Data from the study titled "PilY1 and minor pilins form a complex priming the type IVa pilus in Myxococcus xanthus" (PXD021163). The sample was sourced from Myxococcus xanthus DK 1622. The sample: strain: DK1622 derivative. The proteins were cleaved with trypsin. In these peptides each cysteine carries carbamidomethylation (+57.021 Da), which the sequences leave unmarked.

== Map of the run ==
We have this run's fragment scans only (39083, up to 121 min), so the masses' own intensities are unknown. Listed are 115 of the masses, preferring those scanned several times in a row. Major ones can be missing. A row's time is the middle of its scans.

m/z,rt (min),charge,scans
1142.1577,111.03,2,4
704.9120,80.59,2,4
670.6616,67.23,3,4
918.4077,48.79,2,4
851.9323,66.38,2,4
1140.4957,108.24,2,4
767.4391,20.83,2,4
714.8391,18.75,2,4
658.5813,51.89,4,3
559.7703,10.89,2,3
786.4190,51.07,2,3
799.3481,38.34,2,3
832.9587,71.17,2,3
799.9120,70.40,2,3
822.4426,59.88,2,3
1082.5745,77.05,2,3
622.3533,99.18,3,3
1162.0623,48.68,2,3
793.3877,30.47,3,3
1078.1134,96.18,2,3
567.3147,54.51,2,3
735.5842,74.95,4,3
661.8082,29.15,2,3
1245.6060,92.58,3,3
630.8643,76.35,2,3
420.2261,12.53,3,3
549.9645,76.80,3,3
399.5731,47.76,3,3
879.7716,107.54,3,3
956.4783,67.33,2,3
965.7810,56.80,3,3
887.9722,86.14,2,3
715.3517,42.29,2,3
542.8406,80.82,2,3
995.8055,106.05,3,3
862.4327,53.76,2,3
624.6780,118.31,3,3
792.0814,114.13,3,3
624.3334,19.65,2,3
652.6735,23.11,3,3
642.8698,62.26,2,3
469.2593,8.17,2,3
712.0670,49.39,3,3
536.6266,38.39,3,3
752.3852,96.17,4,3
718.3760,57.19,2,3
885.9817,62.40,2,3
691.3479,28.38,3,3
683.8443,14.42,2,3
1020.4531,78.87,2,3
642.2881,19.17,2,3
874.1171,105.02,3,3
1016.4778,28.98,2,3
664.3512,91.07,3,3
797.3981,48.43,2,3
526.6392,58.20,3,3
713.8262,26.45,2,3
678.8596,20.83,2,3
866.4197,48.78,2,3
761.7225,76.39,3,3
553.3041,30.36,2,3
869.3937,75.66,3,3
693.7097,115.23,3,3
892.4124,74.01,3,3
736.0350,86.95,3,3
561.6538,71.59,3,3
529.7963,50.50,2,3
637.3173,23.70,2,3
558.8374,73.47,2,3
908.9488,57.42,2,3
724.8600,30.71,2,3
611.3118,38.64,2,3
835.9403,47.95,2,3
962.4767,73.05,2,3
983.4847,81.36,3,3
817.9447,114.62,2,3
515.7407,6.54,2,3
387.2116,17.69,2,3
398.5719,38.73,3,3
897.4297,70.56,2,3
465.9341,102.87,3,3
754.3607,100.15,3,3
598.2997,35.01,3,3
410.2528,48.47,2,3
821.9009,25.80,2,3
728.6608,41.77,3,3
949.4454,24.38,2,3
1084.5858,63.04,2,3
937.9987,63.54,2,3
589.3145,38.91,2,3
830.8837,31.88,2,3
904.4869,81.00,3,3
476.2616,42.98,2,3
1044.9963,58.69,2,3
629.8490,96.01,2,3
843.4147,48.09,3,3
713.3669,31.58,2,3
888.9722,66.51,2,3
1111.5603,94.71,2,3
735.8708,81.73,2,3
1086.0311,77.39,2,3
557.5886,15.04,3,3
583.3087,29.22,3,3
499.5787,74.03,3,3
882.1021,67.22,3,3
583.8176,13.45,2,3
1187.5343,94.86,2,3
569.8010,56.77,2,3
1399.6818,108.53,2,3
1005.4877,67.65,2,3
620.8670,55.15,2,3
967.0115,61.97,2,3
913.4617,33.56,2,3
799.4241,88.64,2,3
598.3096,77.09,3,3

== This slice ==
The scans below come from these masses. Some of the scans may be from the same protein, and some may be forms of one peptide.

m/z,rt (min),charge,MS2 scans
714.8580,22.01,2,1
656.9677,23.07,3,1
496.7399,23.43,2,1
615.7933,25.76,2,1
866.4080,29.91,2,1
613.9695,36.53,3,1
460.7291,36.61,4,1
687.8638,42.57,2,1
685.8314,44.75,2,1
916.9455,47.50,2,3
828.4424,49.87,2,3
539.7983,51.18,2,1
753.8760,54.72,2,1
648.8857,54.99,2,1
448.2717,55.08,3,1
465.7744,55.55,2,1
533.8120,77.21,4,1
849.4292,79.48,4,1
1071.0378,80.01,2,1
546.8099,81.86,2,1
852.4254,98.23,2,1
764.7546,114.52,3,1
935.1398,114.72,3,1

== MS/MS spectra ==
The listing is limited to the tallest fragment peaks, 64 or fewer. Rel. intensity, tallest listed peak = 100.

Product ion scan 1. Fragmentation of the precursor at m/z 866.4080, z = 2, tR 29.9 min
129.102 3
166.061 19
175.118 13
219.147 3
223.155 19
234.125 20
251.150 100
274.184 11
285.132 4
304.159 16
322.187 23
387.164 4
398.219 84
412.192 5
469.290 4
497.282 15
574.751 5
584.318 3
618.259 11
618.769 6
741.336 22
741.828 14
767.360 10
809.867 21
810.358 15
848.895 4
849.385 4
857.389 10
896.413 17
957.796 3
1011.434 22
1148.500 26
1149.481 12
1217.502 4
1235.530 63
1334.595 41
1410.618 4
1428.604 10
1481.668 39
ID: LHFVSHDESQTEFR (firm)
Matched peaks:
- 175.118: y1+
- 322.187: y2+
- 767.360: y6+
- 896.413: y7+
- 1011.434: y8+
- 1148.500: y9+
- 574.751: y9++
- 1235.530: y10+
- 618.259: y10++
- 1334.595: y11+
- 1481.668: y12+
- 741.336: y12++
- 809.867: y13++
- 251.150: b2+
- 398.219: b3+
- 497.282: b4+
- 584.318: b5+
- 1410.618: b12+
- 1217.502: y10-H2O+
- 223.155: a2+
- 469.290: a4+
- 857.389: parent-H2O++
- 285.132: int HF

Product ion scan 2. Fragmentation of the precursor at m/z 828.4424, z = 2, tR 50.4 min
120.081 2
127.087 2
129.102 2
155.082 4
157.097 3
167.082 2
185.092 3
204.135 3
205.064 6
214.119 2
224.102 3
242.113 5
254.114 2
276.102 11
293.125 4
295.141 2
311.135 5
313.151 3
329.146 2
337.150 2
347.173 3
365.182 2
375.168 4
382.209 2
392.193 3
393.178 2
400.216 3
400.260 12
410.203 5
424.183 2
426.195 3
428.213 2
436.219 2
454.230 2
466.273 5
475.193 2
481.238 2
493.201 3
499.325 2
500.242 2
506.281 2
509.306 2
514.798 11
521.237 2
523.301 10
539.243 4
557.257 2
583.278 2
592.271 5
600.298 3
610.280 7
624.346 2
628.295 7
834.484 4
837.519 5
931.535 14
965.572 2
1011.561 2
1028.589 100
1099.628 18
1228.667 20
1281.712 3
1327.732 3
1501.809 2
ID: GPSSVEAPPPLTPPGPR (firm)
Matched peaks:
- 523.301: y5+
- 624.346: y6+
- 834.484: y8+
- 931.535: y9+
- 466.273: y9++
- 1028.589: y10+
- 514.798: y10++
- 1099.628: y11+
- 1228.667: y12+
- 1327.732: y13+
- 1501.809: y15+
- 155.082: b2+
- 242.113: b3+
- 329.146: b4+
- 428.213: b5+
- 557.257: b6+
- 628.295: b7+
- 1011.561: y10-NH3+
- 224.102: b3-H2O+
- 311.135: b4-H2O+
- 410.203: b5-H2O+
- 539.243: b6-H2O+
- 610.280: b7-H2O+
- 127.087: a2+
- 214.119: a3+
- 400.216: a5+
- 600.298: a7+
- 157.097: int PS-CO
- 167.082: int PS-H2O
- 185.092: int PS
Probably co-isolated: GM[Oxidation]AVTNTGAPIQVPVGK, charge 2, m/z 828.44; its peaks: y2+ 204.135, b2+ 205.064, b3+ 276.102, b4+ 375.168, y5+ 499.325, y8+ 837.519, y10+ 965.572, y13+ 1281.712

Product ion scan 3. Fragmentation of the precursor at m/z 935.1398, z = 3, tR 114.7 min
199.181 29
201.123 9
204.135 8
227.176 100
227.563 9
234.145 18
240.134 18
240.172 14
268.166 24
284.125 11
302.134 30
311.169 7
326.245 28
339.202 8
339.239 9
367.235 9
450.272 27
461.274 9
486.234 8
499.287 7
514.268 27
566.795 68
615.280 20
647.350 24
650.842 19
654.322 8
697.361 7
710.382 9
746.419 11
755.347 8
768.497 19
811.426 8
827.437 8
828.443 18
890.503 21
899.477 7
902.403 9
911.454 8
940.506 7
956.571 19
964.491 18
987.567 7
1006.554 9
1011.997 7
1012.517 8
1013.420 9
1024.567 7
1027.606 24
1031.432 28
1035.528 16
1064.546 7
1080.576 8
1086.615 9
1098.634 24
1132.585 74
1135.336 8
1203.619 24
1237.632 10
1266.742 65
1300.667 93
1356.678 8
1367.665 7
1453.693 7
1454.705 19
ID: ILVPDASMLGTEEFPAPASMVWAGVSK (firm)
Matched peaks:
- 234.145: y2+
- 461.274: y5+
- 647.350: y6+
- 746.419: y7+
- 964.491: y9+
- 1035.528: y10+
- 1132.585: y11+
- 566.795: y11++
- 1203.619: y12+
- 1300.667: y13+
- 650.842: y13++
- 227.176: b2+
- 326.245: b3+
- 827.437: b8+
- 940.506: b9+
- 1356.678: b13+
- 1080.576: b11-H2O+
- 199.181: a2+
- 240.134: int APA
- 284.125: int PDA
- 615.280: int PDASML

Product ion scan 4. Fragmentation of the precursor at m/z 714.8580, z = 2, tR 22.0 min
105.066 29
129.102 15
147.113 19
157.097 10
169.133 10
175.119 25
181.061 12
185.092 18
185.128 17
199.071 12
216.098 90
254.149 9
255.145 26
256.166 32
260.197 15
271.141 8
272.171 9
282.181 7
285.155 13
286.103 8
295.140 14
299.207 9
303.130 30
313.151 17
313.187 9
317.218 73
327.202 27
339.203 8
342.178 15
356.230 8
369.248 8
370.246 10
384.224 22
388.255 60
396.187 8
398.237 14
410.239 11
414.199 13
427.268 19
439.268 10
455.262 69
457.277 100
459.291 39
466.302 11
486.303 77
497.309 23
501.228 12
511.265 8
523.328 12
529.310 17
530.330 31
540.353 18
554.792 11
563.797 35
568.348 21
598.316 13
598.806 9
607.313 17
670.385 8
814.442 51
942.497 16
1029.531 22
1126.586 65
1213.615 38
ID: SQSPSQTPSPSGLR (firm)
Matched peaks:
- 175.119: y1+
- 529.310: y5+
- 814.442: y8+
- 942.497: y9+
- 1029.531: y10+
- 1126.586: y11+
- 563.797: y11++
- 1213.615: y12+
- 607.313: y12++
- 216.098: b2+
- 303.130: b3+
- 554.792: y11-H2O++
- 199.071: b2-NH3+
- 286.103: b3-NH3+
- 295.140: int QSP-H2O
- 313.151: int QSP
- 414.199: int PSQT

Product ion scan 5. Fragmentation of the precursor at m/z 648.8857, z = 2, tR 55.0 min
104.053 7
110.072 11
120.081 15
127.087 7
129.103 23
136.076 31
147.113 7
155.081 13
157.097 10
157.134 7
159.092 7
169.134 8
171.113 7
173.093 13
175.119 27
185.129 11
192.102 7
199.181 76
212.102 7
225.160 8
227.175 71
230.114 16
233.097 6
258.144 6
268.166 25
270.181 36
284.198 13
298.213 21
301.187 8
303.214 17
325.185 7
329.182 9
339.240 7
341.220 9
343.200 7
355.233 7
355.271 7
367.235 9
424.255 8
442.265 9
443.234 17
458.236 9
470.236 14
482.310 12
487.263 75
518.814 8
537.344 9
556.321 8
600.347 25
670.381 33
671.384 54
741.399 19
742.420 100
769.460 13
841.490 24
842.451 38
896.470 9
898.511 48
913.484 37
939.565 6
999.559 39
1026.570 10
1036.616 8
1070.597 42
ID: LLATGVAALPGSAR (firm)
Matched peaks:
- 175.119: y1+
- 487.263: y5+
- 600.347: y6+
- 671.384: y7+
- 742.420: y8+
- 841.490: y9+
- 898.511: y10+
- 999.559: y11+
- 1070.597: y12+
- 227.175: b2+
- 298.213: b3+
- 470.236: y5-NH3+
- 537.344: b6-H2O+
- 199.181: a2+
- 127.087: int PG-CO
- 129.103: int GV-CO
- 155.081: int PG
- 157.097: int GV
- 157.134: int LA-CO
- 171.113: int VA
- 173.093: int AT
- 185.129: int LA
- 212.102: int ATG-H2O
- 230.114: int ATG
- 258.144: int TGV
- 268.166: int LPG
- 329.182: int ATGV
- 343.200: int LATG
- 355.233: int VAAL

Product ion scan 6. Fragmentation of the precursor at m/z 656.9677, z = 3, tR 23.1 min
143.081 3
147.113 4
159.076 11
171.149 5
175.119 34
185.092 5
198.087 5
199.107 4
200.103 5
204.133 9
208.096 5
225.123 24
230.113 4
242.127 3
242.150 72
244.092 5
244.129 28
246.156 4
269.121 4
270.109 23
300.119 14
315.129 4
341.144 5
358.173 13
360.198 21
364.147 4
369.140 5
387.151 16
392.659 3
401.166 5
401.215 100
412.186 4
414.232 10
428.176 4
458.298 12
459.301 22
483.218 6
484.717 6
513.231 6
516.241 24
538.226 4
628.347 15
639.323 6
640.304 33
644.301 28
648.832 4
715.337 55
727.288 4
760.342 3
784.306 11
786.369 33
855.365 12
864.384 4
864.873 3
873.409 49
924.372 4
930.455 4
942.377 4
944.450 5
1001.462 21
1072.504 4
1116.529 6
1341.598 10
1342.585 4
ID: IQPSDSPGDAGASAAQDPER (firm)
Matched peaks:
- 175.119: y1+
- 401.215: y3+
- 516.241: y4+
- 644.301: y5+
- 715.337: y6+
- 358.173: y6++
- 786.369: y7+
- 873.409: y8+
- 944.450: y9+
- 1001.462: y10+
- 1072.504: y11+
- 1341.598: y14+
- 864.384: y18++
- 242.150: b2+
- 855.365: y18-H2O++
- 225.123: b2-NH3+
- 143.081: int AA
- 159.076: int AS
- 185.092: int PS
- 200.103: int AQ
- 230.113: int ASA
- 244.092: int QD
- 270.109: int PGD
- 300.119: int PSD
- 315.129: int AQD
- 341.144: int QDP
- 387.151: int PSDS
- 412.186: int AQDP
- 428.176: int QPSD

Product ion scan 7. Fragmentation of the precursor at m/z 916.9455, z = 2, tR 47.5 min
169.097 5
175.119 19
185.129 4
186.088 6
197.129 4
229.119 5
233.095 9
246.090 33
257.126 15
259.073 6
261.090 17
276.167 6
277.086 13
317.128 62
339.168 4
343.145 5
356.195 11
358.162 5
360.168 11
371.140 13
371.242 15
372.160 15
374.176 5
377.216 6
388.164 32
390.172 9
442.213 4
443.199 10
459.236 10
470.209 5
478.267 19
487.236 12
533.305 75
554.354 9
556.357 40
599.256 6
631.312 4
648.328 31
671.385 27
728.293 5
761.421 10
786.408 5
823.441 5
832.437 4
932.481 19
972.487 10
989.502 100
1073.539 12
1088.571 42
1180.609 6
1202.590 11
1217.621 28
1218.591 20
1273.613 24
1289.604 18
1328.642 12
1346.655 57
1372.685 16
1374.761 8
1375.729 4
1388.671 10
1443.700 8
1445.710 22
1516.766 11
ID: MNAAVEEVGGNLN[Deamidated]GVTTR (firm)
Matched peaks:
- 175.119: y1+
- 276.167: y2+
- 377.216: y3+
- 533.305: y5+
- 648.328: y6+
- 761.421: y7+
- 932.481: y9+
- 989.502: y10+
- 1088.571: y11+
- 1217.621: y12+
- 1346.655: y13+
- 1445.710: y14+
- 1516.766: y15+
- 246.090: b2+
- 317.128: b3+
- 388.164: b4+
- 487.236: b5+
- 631.312: y6-NH3+
- 972.487: y10-NH3+
- 1328.642: y13-H2O+
- 371.140: b4-NH3+
- 470.209: b5-NH3+
- 599.256: b6-NH3+
- 728.293: b7-NH3+
- 360.168: a4+
- 459.236: a5+
- 186.088: int NA
- 229.119: int VE
- 257.126: int NAA
- 356.195: int NAAV
- 358.162: int VEE

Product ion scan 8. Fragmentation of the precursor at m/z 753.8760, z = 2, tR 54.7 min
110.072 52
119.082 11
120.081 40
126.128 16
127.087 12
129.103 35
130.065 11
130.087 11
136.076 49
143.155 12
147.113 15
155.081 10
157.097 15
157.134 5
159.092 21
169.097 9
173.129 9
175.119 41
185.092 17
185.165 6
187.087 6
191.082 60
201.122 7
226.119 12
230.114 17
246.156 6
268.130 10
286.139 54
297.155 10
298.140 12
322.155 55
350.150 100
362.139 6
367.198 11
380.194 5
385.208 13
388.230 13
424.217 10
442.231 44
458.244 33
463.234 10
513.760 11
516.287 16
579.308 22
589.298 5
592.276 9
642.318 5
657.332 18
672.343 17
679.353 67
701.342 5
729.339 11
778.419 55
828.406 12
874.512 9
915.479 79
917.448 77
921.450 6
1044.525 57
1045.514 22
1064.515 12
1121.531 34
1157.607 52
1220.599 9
ID: YWLEHVYQGGVR (firm)
Matched peaks:
- 175.119: y1+
- 388.230: y4+
- 516.287: y5+
- 679.353: y6+
- 778.419: y7+
- 915.479: y8+
- 458.244: y8++
- 1044.525: y9+
- 1157.607: y10+
- 579.308: y10++
- 672.343: y11++
- 350.150: b2+
- 463.234: b3+
- 592.276: b4+
- 729.339: b5+
- 828.406: b6+
- 513.760: y9-H2O++
- 322.155: a2+
- 701.342: a5+
- 129.103: int GV-CO
- 157.097: int GV
- 380.194: int LEH
- 110.072: imm H
- 136.076: imm Y
- 159.092: imm W

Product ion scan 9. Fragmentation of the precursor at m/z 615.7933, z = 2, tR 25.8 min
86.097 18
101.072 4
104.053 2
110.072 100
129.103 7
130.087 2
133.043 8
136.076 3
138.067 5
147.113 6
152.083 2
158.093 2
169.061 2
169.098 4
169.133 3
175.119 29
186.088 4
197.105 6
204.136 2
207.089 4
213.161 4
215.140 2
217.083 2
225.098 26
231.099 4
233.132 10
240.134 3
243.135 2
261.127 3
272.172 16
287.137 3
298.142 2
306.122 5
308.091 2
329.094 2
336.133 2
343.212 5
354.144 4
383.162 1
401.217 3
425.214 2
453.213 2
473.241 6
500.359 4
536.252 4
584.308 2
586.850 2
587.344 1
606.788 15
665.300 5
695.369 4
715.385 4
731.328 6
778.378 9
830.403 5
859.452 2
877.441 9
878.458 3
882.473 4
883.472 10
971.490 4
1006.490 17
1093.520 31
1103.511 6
ID: HSEVLEMTER (firm)
Matched peaks:
- 175.119: y1+
- 536.252: y4+
- 665.300: y5+
- 778.378: y6+
- 877.441: y7+
- 1006.490: y8+
- 1093.520: y9+
- 225.098: b2+
- 354.144: b3+
- 453.213: b4+
- 158.093: y1-NH3+
- 287.137: y2-NH3+
- 207.089: b2-H2O+
- 336.133: b3-H2O+
- 197.105: a2+
- 425.214: a4+
- 606.788: parent-H2O++
- 213.161: int VL
- 215.140: int LE-CO
- 217.083: int SE
- 231.099: int TE
- 243.135: int LE
- 473.241: int VLEM
- 86.097: imm L/I
- 104.053: imm M
- 110.072: imm H

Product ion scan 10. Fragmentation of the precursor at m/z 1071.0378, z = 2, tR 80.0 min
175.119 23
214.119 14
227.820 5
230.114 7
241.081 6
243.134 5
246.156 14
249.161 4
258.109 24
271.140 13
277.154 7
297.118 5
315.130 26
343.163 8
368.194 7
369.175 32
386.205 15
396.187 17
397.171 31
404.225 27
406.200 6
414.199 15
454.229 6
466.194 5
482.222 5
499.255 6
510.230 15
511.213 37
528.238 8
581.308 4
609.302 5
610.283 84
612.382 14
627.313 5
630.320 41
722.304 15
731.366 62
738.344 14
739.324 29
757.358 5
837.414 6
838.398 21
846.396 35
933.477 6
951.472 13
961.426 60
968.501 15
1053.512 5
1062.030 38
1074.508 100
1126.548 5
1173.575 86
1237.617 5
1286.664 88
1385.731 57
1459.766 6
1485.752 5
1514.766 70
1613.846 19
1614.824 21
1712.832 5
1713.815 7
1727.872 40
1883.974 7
ID: QEGVNVEVLVLDDTPEGTAR (firm)
Matched peaks:
- 175.119: y1+
- 246.156: y2+
- 404.225: y4+
- 630.320: y6+
- 731.366: y7+
- 846.396: y8+
- 961.426: y9+
- 1074.508: y10+
- 1173.575: y11+
- 1286.664: y12+
- 1385.731: y13+
- 1514.766: y14+
- 1613.846: y15+
- 1727.872: y16+
- 1883.974: y18+
- 258.109: b2+
- 315.130: b3+
- 414.199: b4+
- 528.238: b5+
- 627.313: b6+
- 968.501: b9+
- 933.477: y18-H2O++
- 241.081: b2-NH3+
- 297.118: b3-H2O+
- 396.187: b4-H2O+
- 397.171: b4-NH3+
- 510.230: b5-H2O+
- 511.213: b5-NH3+
- 609.302: b6-H2O+
- 610.283: b6-NH3+
- 738.344: b7-H2O+
- 739.324: b7-NH3+
- 837.414: b8-H2O+
- 838.398: b8-NH3+
- 951.472: b9-NH3+
- 230.114: a2+
- 386.205: a4+
- 1062.030: parent-H2O++
- 214.119: int VN
- 271.140: int GVN
- 343.163: int NVE

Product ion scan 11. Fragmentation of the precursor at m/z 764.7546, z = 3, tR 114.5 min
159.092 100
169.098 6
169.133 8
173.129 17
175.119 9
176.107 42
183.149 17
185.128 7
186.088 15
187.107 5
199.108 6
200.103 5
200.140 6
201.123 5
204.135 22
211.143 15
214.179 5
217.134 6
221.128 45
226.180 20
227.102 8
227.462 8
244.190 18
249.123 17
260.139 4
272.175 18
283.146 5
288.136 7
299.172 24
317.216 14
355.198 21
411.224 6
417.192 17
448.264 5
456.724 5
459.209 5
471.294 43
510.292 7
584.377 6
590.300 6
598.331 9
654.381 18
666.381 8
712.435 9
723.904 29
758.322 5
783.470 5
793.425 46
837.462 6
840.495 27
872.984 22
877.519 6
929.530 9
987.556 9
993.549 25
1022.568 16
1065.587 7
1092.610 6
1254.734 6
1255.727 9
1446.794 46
ID: FTWLANIPEKVSLPFTMLGK (firm)
Matched peaks:
- 204.135: y2+
- 317.216: y3+
- 448.264: y4+
- 793.425: y7+
- 993.549: y9+
- 1092.610: y10+
- 1446.794: y13+
- 723.904: y13++
- 837.462: y15++
- 872.984: y16++
- 929.530: y17++
- 1022.568: y18++
- 249.123: b2+
- 187.107: y2-NH3+
- 666.381: y12-H2O++
- 417.192: b3-H2O+
- 221.128: a2+
- 173.129: int SL-CO
- 183.149: int IP-CO
- 185.128: int LA
- 186.088: int AN
- 199.108: int PE-CO
- 201.123: int SL
- 211.143: int IP
- 227.102: int PE
- 260.139: int TW-CO
- 288.136: int TW
- 299.172: int LAN
- 355.198: int PEK
- 590.300: int PFTML
- 654.381: int PEKVSL
- 159.092: imm W

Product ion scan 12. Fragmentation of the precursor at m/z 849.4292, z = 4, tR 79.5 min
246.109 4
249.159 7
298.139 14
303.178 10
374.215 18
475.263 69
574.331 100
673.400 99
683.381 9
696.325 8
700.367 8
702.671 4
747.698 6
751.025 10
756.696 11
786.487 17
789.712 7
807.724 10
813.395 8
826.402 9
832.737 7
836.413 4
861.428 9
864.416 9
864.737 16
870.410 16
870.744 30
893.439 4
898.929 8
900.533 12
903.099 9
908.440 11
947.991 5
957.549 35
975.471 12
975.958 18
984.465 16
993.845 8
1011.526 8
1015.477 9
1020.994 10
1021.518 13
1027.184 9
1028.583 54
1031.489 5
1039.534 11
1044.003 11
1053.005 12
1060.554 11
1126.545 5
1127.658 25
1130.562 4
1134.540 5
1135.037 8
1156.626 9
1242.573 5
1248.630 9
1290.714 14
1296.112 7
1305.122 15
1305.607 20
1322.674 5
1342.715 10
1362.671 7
ID: ESVTNMTHTQILEHFAQHYVAGNIVVTAAGR (good)
Matched peaks:
- 303.178: y3+
- 374.215: y4+
- 475.263: y5+
- 574.331: y6+
- 673.400: y7+
- 786.487: y8+
- 900.533: y9+
- 957.549: y10+
- 1028.583: y11+
- 1127.658: y12+
- 1290.714: y13+
- 1027.184: y28+++
- 1242.573: b11+
- 984.465: b17++
- 1053.005: b18++
- 1134.540: b19++
- 756.696: b19+++
- 789.712: b20+++
- 813.395: b21+++
- 1305.122: b23++
- 870.410: b23+++
- 1011.526: y19-H2O++
- 298.139: b3-H2O+
- 975.471: b17-H2O++
- 975.958: b17-NH3++
- 1044.003: b18-H2O++
- 1296.112: b23-H2O++
- 870.744: b23+++ isotope
- 1135.037: b19++ isotope

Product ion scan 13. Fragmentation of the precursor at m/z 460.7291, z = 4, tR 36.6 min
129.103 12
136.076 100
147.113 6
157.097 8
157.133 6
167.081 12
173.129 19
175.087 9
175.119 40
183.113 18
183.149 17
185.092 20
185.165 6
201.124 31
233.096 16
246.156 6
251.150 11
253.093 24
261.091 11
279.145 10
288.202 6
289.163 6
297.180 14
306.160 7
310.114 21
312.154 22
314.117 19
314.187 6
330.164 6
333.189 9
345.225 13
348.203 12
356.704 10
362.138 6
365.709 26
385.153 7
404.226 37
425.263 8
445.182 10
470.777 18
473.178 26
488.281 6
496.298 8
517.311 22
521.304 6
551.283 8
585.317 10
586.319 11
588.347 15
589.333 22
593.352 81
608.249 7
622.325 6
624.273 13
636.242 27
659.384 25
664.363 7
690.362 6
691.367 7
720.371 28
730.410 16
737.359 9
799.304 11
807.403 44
ID: DHGYYYTPIHPAHLR (firm)
Matched peaks:
- 175.119: y1+
- 288.202: y2+
- 425.263: y3+
- 496.298: y4+
- 593.352: y5+
- 297.180: y5++
- 730.410: y6+
- 365.709: y6++
- 470.777: y8++
- 314.187: y8+++
- 521.304: y9++
- 253.093: b2+
- 310.114: b3+
- 473.178: b4+
- 636.242: b5+
- 799.304: b6+
- 624.273: b10++
- 445.182: a4+
- 608.249: a5+
- 251.150: int IH
- 348.203: int PIH
- 136.076: imm Y

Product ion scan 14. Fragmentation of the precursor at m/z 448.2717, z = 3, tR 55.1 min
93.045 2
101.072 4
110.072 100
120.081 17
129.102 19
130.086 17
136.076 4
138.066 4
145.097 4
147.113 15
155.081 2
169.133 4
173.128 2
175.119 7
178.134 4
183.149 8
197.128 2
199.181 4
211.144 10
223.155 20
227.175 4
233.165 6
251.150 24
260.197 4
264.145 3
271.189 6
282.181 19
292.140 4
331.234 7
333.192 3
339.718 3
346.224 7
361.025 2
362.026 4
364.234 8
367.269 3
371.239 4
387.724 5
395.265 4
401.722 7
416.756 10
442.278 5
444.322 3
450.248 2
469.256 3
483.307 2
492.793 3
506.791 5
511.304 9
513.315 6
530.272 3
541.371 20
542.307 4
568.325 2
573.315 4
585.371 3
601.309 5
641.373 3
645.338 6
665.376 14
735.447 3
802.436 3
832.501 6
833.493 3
ID: HLLFPGHPLALK (firm)
Matched peaks:
- 147.113: y1+
- 260.197: y2+
- 331.234: y3+
- 444.322: y4+
- 541.371: y5+
- 271.189: y5++
- 339.718: y6++
- 735.447: y7+
- 832.501: y8+
- 416.756: y8++
- 251.150: b2+
- 364.234: b3+
- 511.304: b4+
- 665.376: b6+
- 333.192: b6++
- 802.436: b7+
- 401.722: b7++
- 450.248: b8++
- 506.791: b9++
- 542.307: b10++
- 129.102: y1-H2O+
- 130.086: y1-NH3+
- 346.224: b3-H2O+
- 223.155: a2+
- 483.307: a4+
- 155.081: int PG
- 183.149: int PL-CO
- 199.181: int LL-CO
- 211.144: int PL
- 227.175: int LL
- 282.181: int PLA
- 292.140: int PGH
- 395.265: int PLAL
- 573.315: int PGHPLA
- 110.072: imm H
- 120.081: imm F

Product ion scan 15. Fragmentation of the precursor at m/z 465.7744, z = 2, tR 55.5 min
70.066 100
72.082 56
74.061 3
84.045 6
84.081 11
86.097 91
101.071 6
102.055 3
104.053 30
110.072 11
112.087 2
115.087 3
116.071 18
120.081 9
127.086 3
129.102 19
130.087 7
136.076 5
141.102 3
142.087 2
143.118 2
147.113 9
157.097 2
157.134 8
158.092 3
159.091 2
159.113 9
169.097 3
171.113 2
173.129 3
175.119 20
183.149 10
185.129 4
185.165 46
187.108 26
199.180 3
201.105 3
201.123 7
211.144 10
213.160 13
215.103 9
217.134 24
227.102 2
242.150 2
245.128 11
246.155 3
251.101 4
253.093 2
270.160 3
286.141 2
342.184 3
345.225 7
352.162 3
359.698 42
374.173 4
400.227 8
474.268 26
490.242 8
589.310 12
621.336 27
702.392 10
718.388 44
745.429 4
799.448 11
ID: VLPFEVAR (firm)
Matched peaks:
- 175.119: y1+
- 246.155: y2+
- 345.225: y3+
- 474.268: y4+
- 621.336: y5+
- 718.388: y6+
- 359.698: y6++
- 213.160: b2+
- 158.092: y1-NH3+
- 185.165: a2+
- 143.118: int VA-CO
- 171.113: int VA
- 183.149: int LP-CO
- 211.144: int LP
- 217.134: int PF-CO
- 245.128: int PF
- 374.173: int PFE
- 70.066: imm P
- 72.082: imm V
- 84.045: imm E-H2O
- 86.097: imm L/I
- 102.055: imm E
- 112.087: imm R-NH3
- 120.081: imm F

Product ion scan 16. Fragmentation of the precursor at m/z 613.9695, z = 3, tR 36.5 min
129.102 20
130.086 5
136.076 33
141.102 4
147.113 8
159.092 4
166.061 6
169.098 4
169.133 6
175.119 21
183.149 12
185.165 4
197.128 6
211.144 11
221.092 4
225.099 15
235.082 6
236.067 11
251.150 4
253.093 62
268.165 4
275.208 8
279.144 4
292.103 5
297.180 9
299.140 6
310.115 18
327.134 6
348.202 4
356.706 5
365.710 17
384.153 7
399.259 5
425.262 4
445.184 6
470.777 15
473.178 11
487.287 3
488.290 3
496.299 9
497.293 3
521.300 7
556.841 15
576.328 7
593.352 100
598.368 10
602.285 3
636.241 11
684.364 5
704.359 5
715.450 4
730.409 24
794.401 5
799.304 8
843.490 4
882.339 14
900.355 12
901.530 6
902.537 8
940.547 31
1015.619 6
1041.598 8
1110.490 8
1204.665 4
Same neutral mass as scan 13, in a different charge state and at about the same time. Shared peaks include scan 13's y3+, y4+, y5+, y5++, y6+, y6++, y8++ and y9++.
ID: DHGYYYTPIHPAHLR (firm)
Matched peaks:
- 175.119: y1+
- 425.262: y3+
- 496.299: y4+
- 593.352: y5+
- 297.180: y5++
- 730.409: y6+
- 365.710: y6++
- 843.490: y7+
- 940.547: y8+
- 470.777: y8++
- 1041.598: y9+
- 521.300: y9++
- 1204.665: y10+
- 684.364: y11++
- 794.401: y13++
- 253.093: b2+
- 310.115: b3+
- 473.178: b4+
- 636.241: b5+
- 799.304: b6+
- 900.355: b7+
- 1110.490: b9+
- 576.328: y5-NH3+
- 235.082: b2-H2O+
- 292.103: b3-H2O+
- 882.339: b7-H2O+
- 225.099: a2+
- 445.184: a4+
- 141.102: int PA-CO
- 169.098: int PA
- 183.149: int PI-CO
- 211.144: int PI
- 221.092: int GY
- 251.150: int IH
- 299.140: int YY-CO
- 327.134: int YY
- 348.202: int PIH
- 384.153: int GYY
- 136.076: imm Y

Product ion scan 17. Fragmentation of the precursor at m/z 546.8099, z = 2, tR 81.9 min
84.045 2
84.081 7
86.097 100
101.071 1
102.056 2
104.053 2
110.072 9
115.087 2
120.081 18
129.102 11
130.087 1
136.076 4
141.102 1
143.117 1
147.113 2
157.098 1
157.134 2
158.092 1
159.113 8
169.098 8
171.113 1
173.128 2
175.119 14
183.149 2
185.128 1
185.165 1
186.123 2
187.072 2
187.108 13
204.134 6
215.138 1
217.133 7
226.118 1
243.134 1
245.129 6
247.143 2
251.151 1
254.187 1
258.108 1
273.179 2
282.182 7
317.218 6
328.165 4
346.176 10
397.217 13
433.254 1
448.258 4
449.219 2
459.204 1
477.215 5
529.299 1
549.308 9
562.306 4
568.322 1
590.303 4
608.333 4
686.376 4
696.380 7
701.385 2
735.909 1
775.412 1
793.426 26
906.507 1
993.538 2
Against scan 11, this peptide measures about 1199.64 Da lighter. Recurring here: scan 11's y2+, y3+, y4+, y7+ and y9+.
ID: VSLPFTMLGK (firm)
Matched peaks:
- 147.113: y1+
- 204.134: y2+
- 317.218: y3+
- 448.258: y4+
- 549.308: y5+
- 696.380: y6+
- 793.426: y7+
- 397.217: y7++
- 906.507: y8+
- 993.538: y9+
- 187.108: b2+
- 129.102: y1-H2O+
- 130.087: y1-NH3+
- 186.123: y2-H2O+
- 775.412: y7-H2O+
- 169.098: b2-H2O+
- 282.182: b3-H2O+
- 159.113: a2+
- 143.117: int LG-CO
- 171.113: int LG
- 217.133: int PF-CO
- 245.129: int PF
- 328.165: int PFT-H2O
- 346.176: int PFT
- 477.215: int PFTM
- 590.303: int PFTML
- 84.081: imm K-NH3
- 86.097: imm L/I
- 104.053: imm M
- 120.081: imm F

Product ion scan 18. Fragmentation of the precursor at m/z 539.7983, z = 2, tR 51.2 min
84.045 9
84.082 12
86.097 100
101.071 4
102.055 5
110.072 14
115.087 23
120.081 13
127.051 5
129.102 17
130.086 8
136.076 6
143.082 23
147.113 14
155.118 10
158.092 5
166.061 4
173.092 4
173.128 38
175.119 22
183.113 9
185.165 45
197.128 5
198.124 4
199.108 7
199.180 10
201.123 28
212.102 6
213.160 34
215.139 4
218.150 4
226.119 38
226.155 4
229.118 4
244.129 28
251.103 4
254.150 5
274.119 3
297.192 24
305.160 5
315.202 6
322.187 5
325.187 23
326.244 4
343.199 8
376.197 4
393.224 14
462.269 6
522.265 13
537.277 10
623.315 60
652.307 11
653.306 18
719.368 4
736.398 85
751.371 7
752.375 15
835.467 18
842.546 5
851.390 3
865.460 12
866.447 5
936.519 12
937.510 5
ID: AATVITEAFR (firm)
Matched peaks:
- 175.119: y1+
- 322.187: y2+
- 393.224: y3+
- 522.265: y4+
- 623.315: y5+
- 736.398: y6+
- 835.467: y7+
- 936.519: y8+
- 143.082: b2+
- 244.129: b3+
- 343.199: b4+
- 158.092: y1-NH3+
- 305.160: y2-NH3+
- 376.197: y3-NH3+
- 719.368: y6-NH3+
- 226.119: b3-H2O+
- 325.187: b4-H2O+
- 115.087: a2+
- 315.202: a4+
- 173.092: int AT
- 173.128: int TV-CO
- 183.113: int TV-H2O
- 197.128: int IT-H2O
- 201.123: int TV
- 215.139: int IT
- 84.045: imm E-H2O
- 86.097: imm L/I
- 102.055: imm E
- 120.081: imm F
Probably co-isolated: VIIVDGASFR, charge 2, m/z 538.81; its peaks: b2+ 213.160, b3+ 326.244, y5+ 537.277, y6+ 652.307, y7+ 751.371

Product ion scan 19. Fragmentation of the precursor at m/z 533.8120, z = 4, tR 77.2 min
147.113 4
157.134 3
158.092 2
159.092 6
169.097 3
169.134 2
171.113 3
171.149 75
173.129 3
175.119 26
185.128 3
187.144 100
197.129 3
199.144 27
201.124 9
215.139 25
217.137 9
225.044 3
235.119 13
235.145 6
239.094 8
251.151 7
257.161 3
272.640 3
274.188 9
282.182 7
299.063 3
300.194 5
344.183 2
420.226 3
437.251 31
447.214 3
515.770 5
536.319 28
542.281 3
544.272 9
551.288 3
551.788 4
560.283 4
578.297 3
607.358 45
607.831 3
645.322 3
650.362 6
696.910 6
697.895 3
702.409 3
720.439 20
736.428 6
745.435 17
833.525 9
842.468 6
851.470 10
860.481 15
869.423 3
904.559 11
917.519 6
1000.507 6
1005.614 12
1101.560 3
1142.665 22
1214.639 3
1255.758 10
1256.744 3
ID: VVTIETPHLHTALLAVYVR (firm)
Matched peaks:
- 175.119: y1+
- 274.188: y2+
- 437.251: y3+
- 536.319: y4+
- 607.358: y5+
- 720.439: y6+
- 833.525: y7+
- 904.559: y8+
- 1005.614: y9+
- 1142.665: y10+
- 1255.758: y11+
- 696.910: y12++
- 745.435: y13++
- 860.481: y15++
- 199.144: b2+
- 300.194: b3+
- 650.362: b12++
- 158.092: y1-NH3+
- 257.161: y2-NH3+
- 420.226: y3-NH3+
- 736.428: y13-H2O++
- 851.470: y15-H2O++
- 282.182: b3-H2O+
- 697.895: b13-H2O++
- 171.149: a2+
- 157.134: int AL-CO
- 171.113: int AV
- 173.129: int VT-CO
- 185.128: int AL
- 187.144: int TI-CO
- 197.129: int TI-H2O
- 201.124: int VT
- 215.139: int TI
- 235.119: int PH
- 251.151: int HL
- 344.183: int TIE

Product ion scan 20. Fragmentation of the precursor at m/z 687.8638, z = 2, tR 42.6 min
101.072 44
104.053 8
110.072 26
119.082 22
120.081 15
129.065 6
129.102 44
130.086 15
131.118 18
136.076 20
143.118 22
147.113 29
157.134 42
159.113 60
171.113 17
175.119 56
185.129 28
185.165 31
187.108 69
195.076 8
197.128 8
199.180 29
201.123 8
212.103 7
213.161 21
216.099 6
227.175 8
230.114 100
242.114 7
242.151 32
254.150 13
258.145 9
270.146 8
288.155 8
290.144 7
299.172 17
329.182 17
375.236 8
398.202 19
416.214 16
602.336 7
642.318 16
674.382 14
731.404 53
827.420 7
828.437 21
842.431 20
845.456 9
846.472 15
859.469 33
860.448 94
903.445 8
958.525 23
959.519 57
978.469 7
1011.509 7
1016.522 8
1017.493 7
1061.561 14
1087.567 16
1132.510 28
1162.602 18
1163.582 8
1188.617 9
ID: LSSAGDVLDTAGLR (speculative); or LSSAGVDLDTAGLR (speculative)
Matched peaks for the first candidate:
- 175.119: y1+
- 959.519: y9+
- 1087.567: y11+
- 201.123: b2+
- 288.155: b3+
- 416.214: b5+
- 270.146: b3-H2O+
- 398.202: b5-H2O+
Probably co-isolated: SVTQVQGGELSLR, charge 2, m/z 687.37; its peaks: b2+ 187.108, y3+ 375.236, y6+ 674.382, y7+ 731.404, y8+ 859.469

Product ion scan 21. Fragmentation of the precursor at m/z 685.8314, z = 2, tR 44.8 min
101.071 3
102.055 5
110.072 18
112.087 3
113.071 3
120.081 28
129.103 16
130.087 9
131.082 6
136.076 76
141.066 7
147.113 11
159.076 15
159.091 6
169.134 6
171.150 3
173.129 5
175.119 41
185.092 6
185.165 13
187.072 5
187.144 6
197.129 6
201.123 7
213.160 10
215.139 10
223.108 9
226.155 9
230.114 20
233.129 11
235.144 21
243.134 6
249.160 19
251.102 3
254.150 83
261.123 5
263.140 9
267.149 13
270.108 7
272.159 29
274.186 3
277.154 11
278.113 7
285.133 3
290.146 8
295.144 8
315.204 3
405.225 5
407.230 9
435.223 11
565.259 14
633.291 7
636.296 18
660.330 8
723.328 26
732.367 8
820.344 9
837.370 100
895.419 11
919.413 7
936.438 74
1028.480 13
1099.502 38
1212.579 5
ID: GTLYVNSACMVR (firm)
Matched peaks:
- 175.119: y1+
- 274.186: y2+
- 405.225: y3+
- 565.259: y4+
- 636.296: y5+
- 723.328: y6+
- 837.370: y7+
- 936.438: y8+
- 1099.502: y9+
- 1212.579: y10+
- 159.076: b2+
- 272.159: b3+
- 435.223: b4+
- 820.344: y7-NH3+
- 919.413: y8-NH3+
- 141.066: b2-H2O+
- 254.150: b3-H2O+
- 131.082: a2+
- 407.230: a4+
- 187.144: int TL-CO
- 197.129: int TL-H2O
- 215.139: int TL
- 235.144: int YV-CO
- 249.160: int LY-CO
- 263.140: int YV
- 277.154: int LY
- 112.087: imm R-NH3
- 136.076: imm Y

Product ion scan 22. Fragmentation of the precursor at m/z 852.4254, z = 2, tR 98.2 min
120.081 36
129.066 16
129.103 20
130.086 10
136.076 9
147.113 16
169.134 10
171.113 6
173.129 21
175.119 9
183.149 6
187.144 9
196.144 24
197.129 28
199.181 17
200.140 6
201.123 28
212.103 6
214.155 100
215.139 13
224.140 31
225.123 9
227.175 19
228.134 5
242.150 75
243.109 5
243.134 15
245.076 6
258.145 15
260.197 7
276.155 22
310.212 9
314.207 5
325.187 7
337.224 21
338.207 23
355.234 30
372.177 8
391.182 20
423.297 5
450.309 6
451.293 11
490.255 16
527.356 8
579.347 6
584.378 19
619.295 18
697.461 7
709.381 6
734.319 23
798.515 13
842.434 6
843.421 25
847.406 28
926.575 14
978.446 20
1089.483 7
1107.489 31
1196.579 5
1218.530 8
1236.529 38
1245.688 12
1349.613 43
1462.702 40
ID: QIILEEMLDEVDEK (firm)
Matched peaks:
- 147.113: y1+
- 276.155: y2+
- 391.182: y3+
- 490.255: y4+
- 619.295: y5+
- 734.319: y6+
- 847.406: y7+
- 978.446: y8+
- 1107.489: y9+
- 1236.529: y10+
- 1349.613: y11+
- 1462.702: y12+
- 242.150: b2+
- 355.234: b3+
- 129.103: y1-H2O+
- 130.086: y1-NH3+
- 258.145: y2-H2O+
- 1089.483: y9-H2O+
- 1218.530: y10-H2O+
- 224.140: b2-H2O+
- 225.123: b2-NH3+
- 337.224: b3-H2O+
- 338.207: b3-NH3+
- 450.309: b4-H2O+
- 451.293: b4-NH3+
- 579.347: b5-H2O+
- 709.381: b6-NH3+
- 1196.579: b10-H2O+
- 214.155: a2+
- 843.421: parent-H2O++
- 199.181: int II-CO
- 215.139: int LE-CO
- 227.175: int II
- 243.134: int LE
- 245.076: int DE
- 372.177: int LEE

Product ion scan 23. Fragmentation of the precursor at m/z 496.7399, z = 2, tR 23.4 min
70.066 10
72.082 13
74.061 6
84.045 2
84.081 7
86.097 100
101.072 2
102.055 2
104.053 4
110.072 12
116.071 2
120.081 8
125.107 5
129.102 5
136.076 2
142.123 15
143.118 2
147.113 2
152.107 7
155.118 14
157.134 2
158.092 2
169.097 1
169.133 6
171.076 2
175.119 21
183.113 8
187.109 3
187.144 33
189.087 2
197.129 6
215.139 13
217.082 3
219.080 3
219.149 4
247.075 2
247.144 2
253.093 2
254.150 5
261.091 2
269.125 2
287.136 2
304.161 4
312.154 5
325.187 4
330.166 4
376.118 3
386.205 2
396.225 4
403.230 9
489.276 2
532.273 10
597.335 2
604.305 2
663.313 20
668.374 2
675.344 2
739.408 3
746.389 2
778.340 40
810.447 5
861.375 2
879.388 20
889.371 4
ID: LTDMEVER (firm)
Matched peaks:
- 175.119: y1+
- 304.161: y2+
- 403.230: y3+
- 532.273: y4+
- 663.313: y5+
- 778.340: y6+
- 879.388: y7+
- 215.139: b2+
- 330.166: b3+
- 158.092: y1-NH3+
- 287.136: y2-NH3+
- 386.205: y3-NH3+
- 861.375: y7-H2O+
- 197.129: b2-H2O+
- 312.154: b3-H2O+
- 187.144: a2+
- 189.087: int TD-CO
- 217.082: int TD
- 219.080: int DM-CO
- 247.075: int DM
- 261.091: int ME
- 376.118: int DME
- 72.082: imm V
- 74.061: imm T
- 84.045: imm E-H2O
- 86.097: imm L/I
- 102.055: imm E
- 104.053: imm M

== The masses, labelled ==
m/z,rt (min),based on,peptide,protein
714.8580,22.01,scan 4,SQSPSQTPSPSGLR,"Oligopeptide transporter, OPT family (Q1D9P8)"
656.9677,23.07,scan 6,IQPSDSPGDAGASAAQDPER,"Oligopeptide transporter, OPT family (Q1D9P8)"
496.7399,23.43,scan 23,LTDMEVER,"Peptidase, M16 (Pitrilysin) family (Q1D2D3)"
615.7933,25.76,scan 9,HSEVLEMTER,"Peptidase, M16 (Pitrilysin) family (Q1D2D3)"
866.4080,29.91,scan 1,LHFVSHDESQTEFR,"Peptidase, M16 (Pitrilysin) family (Q1D2D3)"
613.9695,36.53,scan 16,DHGYYYTPIHPAHLR,"Peptidase, M16 (Pitrilysin) family (Q1D2D3)"
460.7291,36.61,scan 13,DHGYYYTPIHPAHLR,"Peptidase, M16 (Pitrilysin) family (Q1D2D3)"
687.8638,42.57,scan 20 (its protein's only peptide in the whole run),LSSAGDVLDTAGLR (only a guess),"Tandem-95 repeat protein (A0A7Y4IDS4), if the peptide is right (rests on one peptide)"
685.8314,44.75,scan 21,GTLYVNSACMVR,"Glycosyl transferase, group 2 family protein (Q1D9U4)"
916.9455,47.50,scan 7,MNAAVEEVGGNLN[Deamidated]GVTTR,"Peptidase, M16 (Pitrilysin) family (Q1D2D3)"
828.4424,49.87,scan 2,GPSSVEAPPPLTPPGPR,"Peptidase, M16 (Pitrilysin) family (Q1D2D3)"
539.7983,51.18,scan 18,AATVITEAFR,"Peptidase, M16 (Pitrilysin) family (Q1D2D3)"
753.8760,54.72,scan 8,YWLEHVYQGGVR,"Oligopeptide transporter, OPT family (Q1D9P8)"
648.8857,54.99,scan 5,LLATGVAALPGSAR,"Oligopeptide transporter, OPT family (Q1D9P8)"
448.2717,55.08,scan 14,HLLFPGHPLALK,"Peptidase, M16 (Pitrilysin) family (Q1D2D3)"
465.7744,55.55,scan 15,VLPFEVAR,"Glycosyl transferase, group 2 family protein (Q1D9U4)"
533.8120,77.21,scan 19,VVTIETPHLHTALLAVYVR,"Peptidase, M16 (Pitrilysin) family (Q1D2D3)"
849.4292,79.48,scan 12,ESVTNMTHTQILEHFAQHYVAGNIVVTAAGR,"Peptidase, M16 (Pitrilysin) family (Q1D2D3)"
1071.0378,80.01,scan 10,QEGVNVEVLVLDDTPEGTAR,"Glycosyl transferase, group 2 family protein (Q1D9U4)"
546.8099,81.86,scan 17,VSLPFTMLGK,"Oligopeptide transporter, OPT family (Q1D9P8)"
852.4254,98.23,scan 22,QIILEEMLDEVDEK,"Peptidase, M16 (Pitrilysin) family (Q1D2D3)"
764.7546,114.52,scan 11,FTWLANIPEKVSLPFTMLGK,"Oligopeptide transporter, OPT family (Q1D9P8)"
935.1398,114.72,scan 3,ILVPDASMLGTEEFPAPASMVWAGVSK,"Oligopeptide transporter, OPT family (Q1D9P8)"

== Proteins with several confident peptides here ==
- Scans 1, 2, 7, 9, 12, 13, 14, 16, 18, 19, 22 and 23: 11 peptides of Peptidase, M16 (Pitrilysin) family (MXAN_5035, Q1D2D3). These scans cover residues 16-34, 68-100, 115-136, 148-159, 165-195, 198-207, 215-245 and 314-323 of its 443 residues.
- Scans 3, 4, 5, 6, 8, 11 and 17: 7 peptides of Oligopeptide transporter, OPT family (MXAN_2405, Q1D9P8). These scans cover residues 2-47, 224-243 and 492-532 of its 631 residues.
- Scans 10, 15 and 21: 3 peptides of Glycosyl transferase, group 2 family protein (MXAN_2359, Q1D9U4). These scans cover residues 38-57, 172-183 and 272-279 of its 292 residues.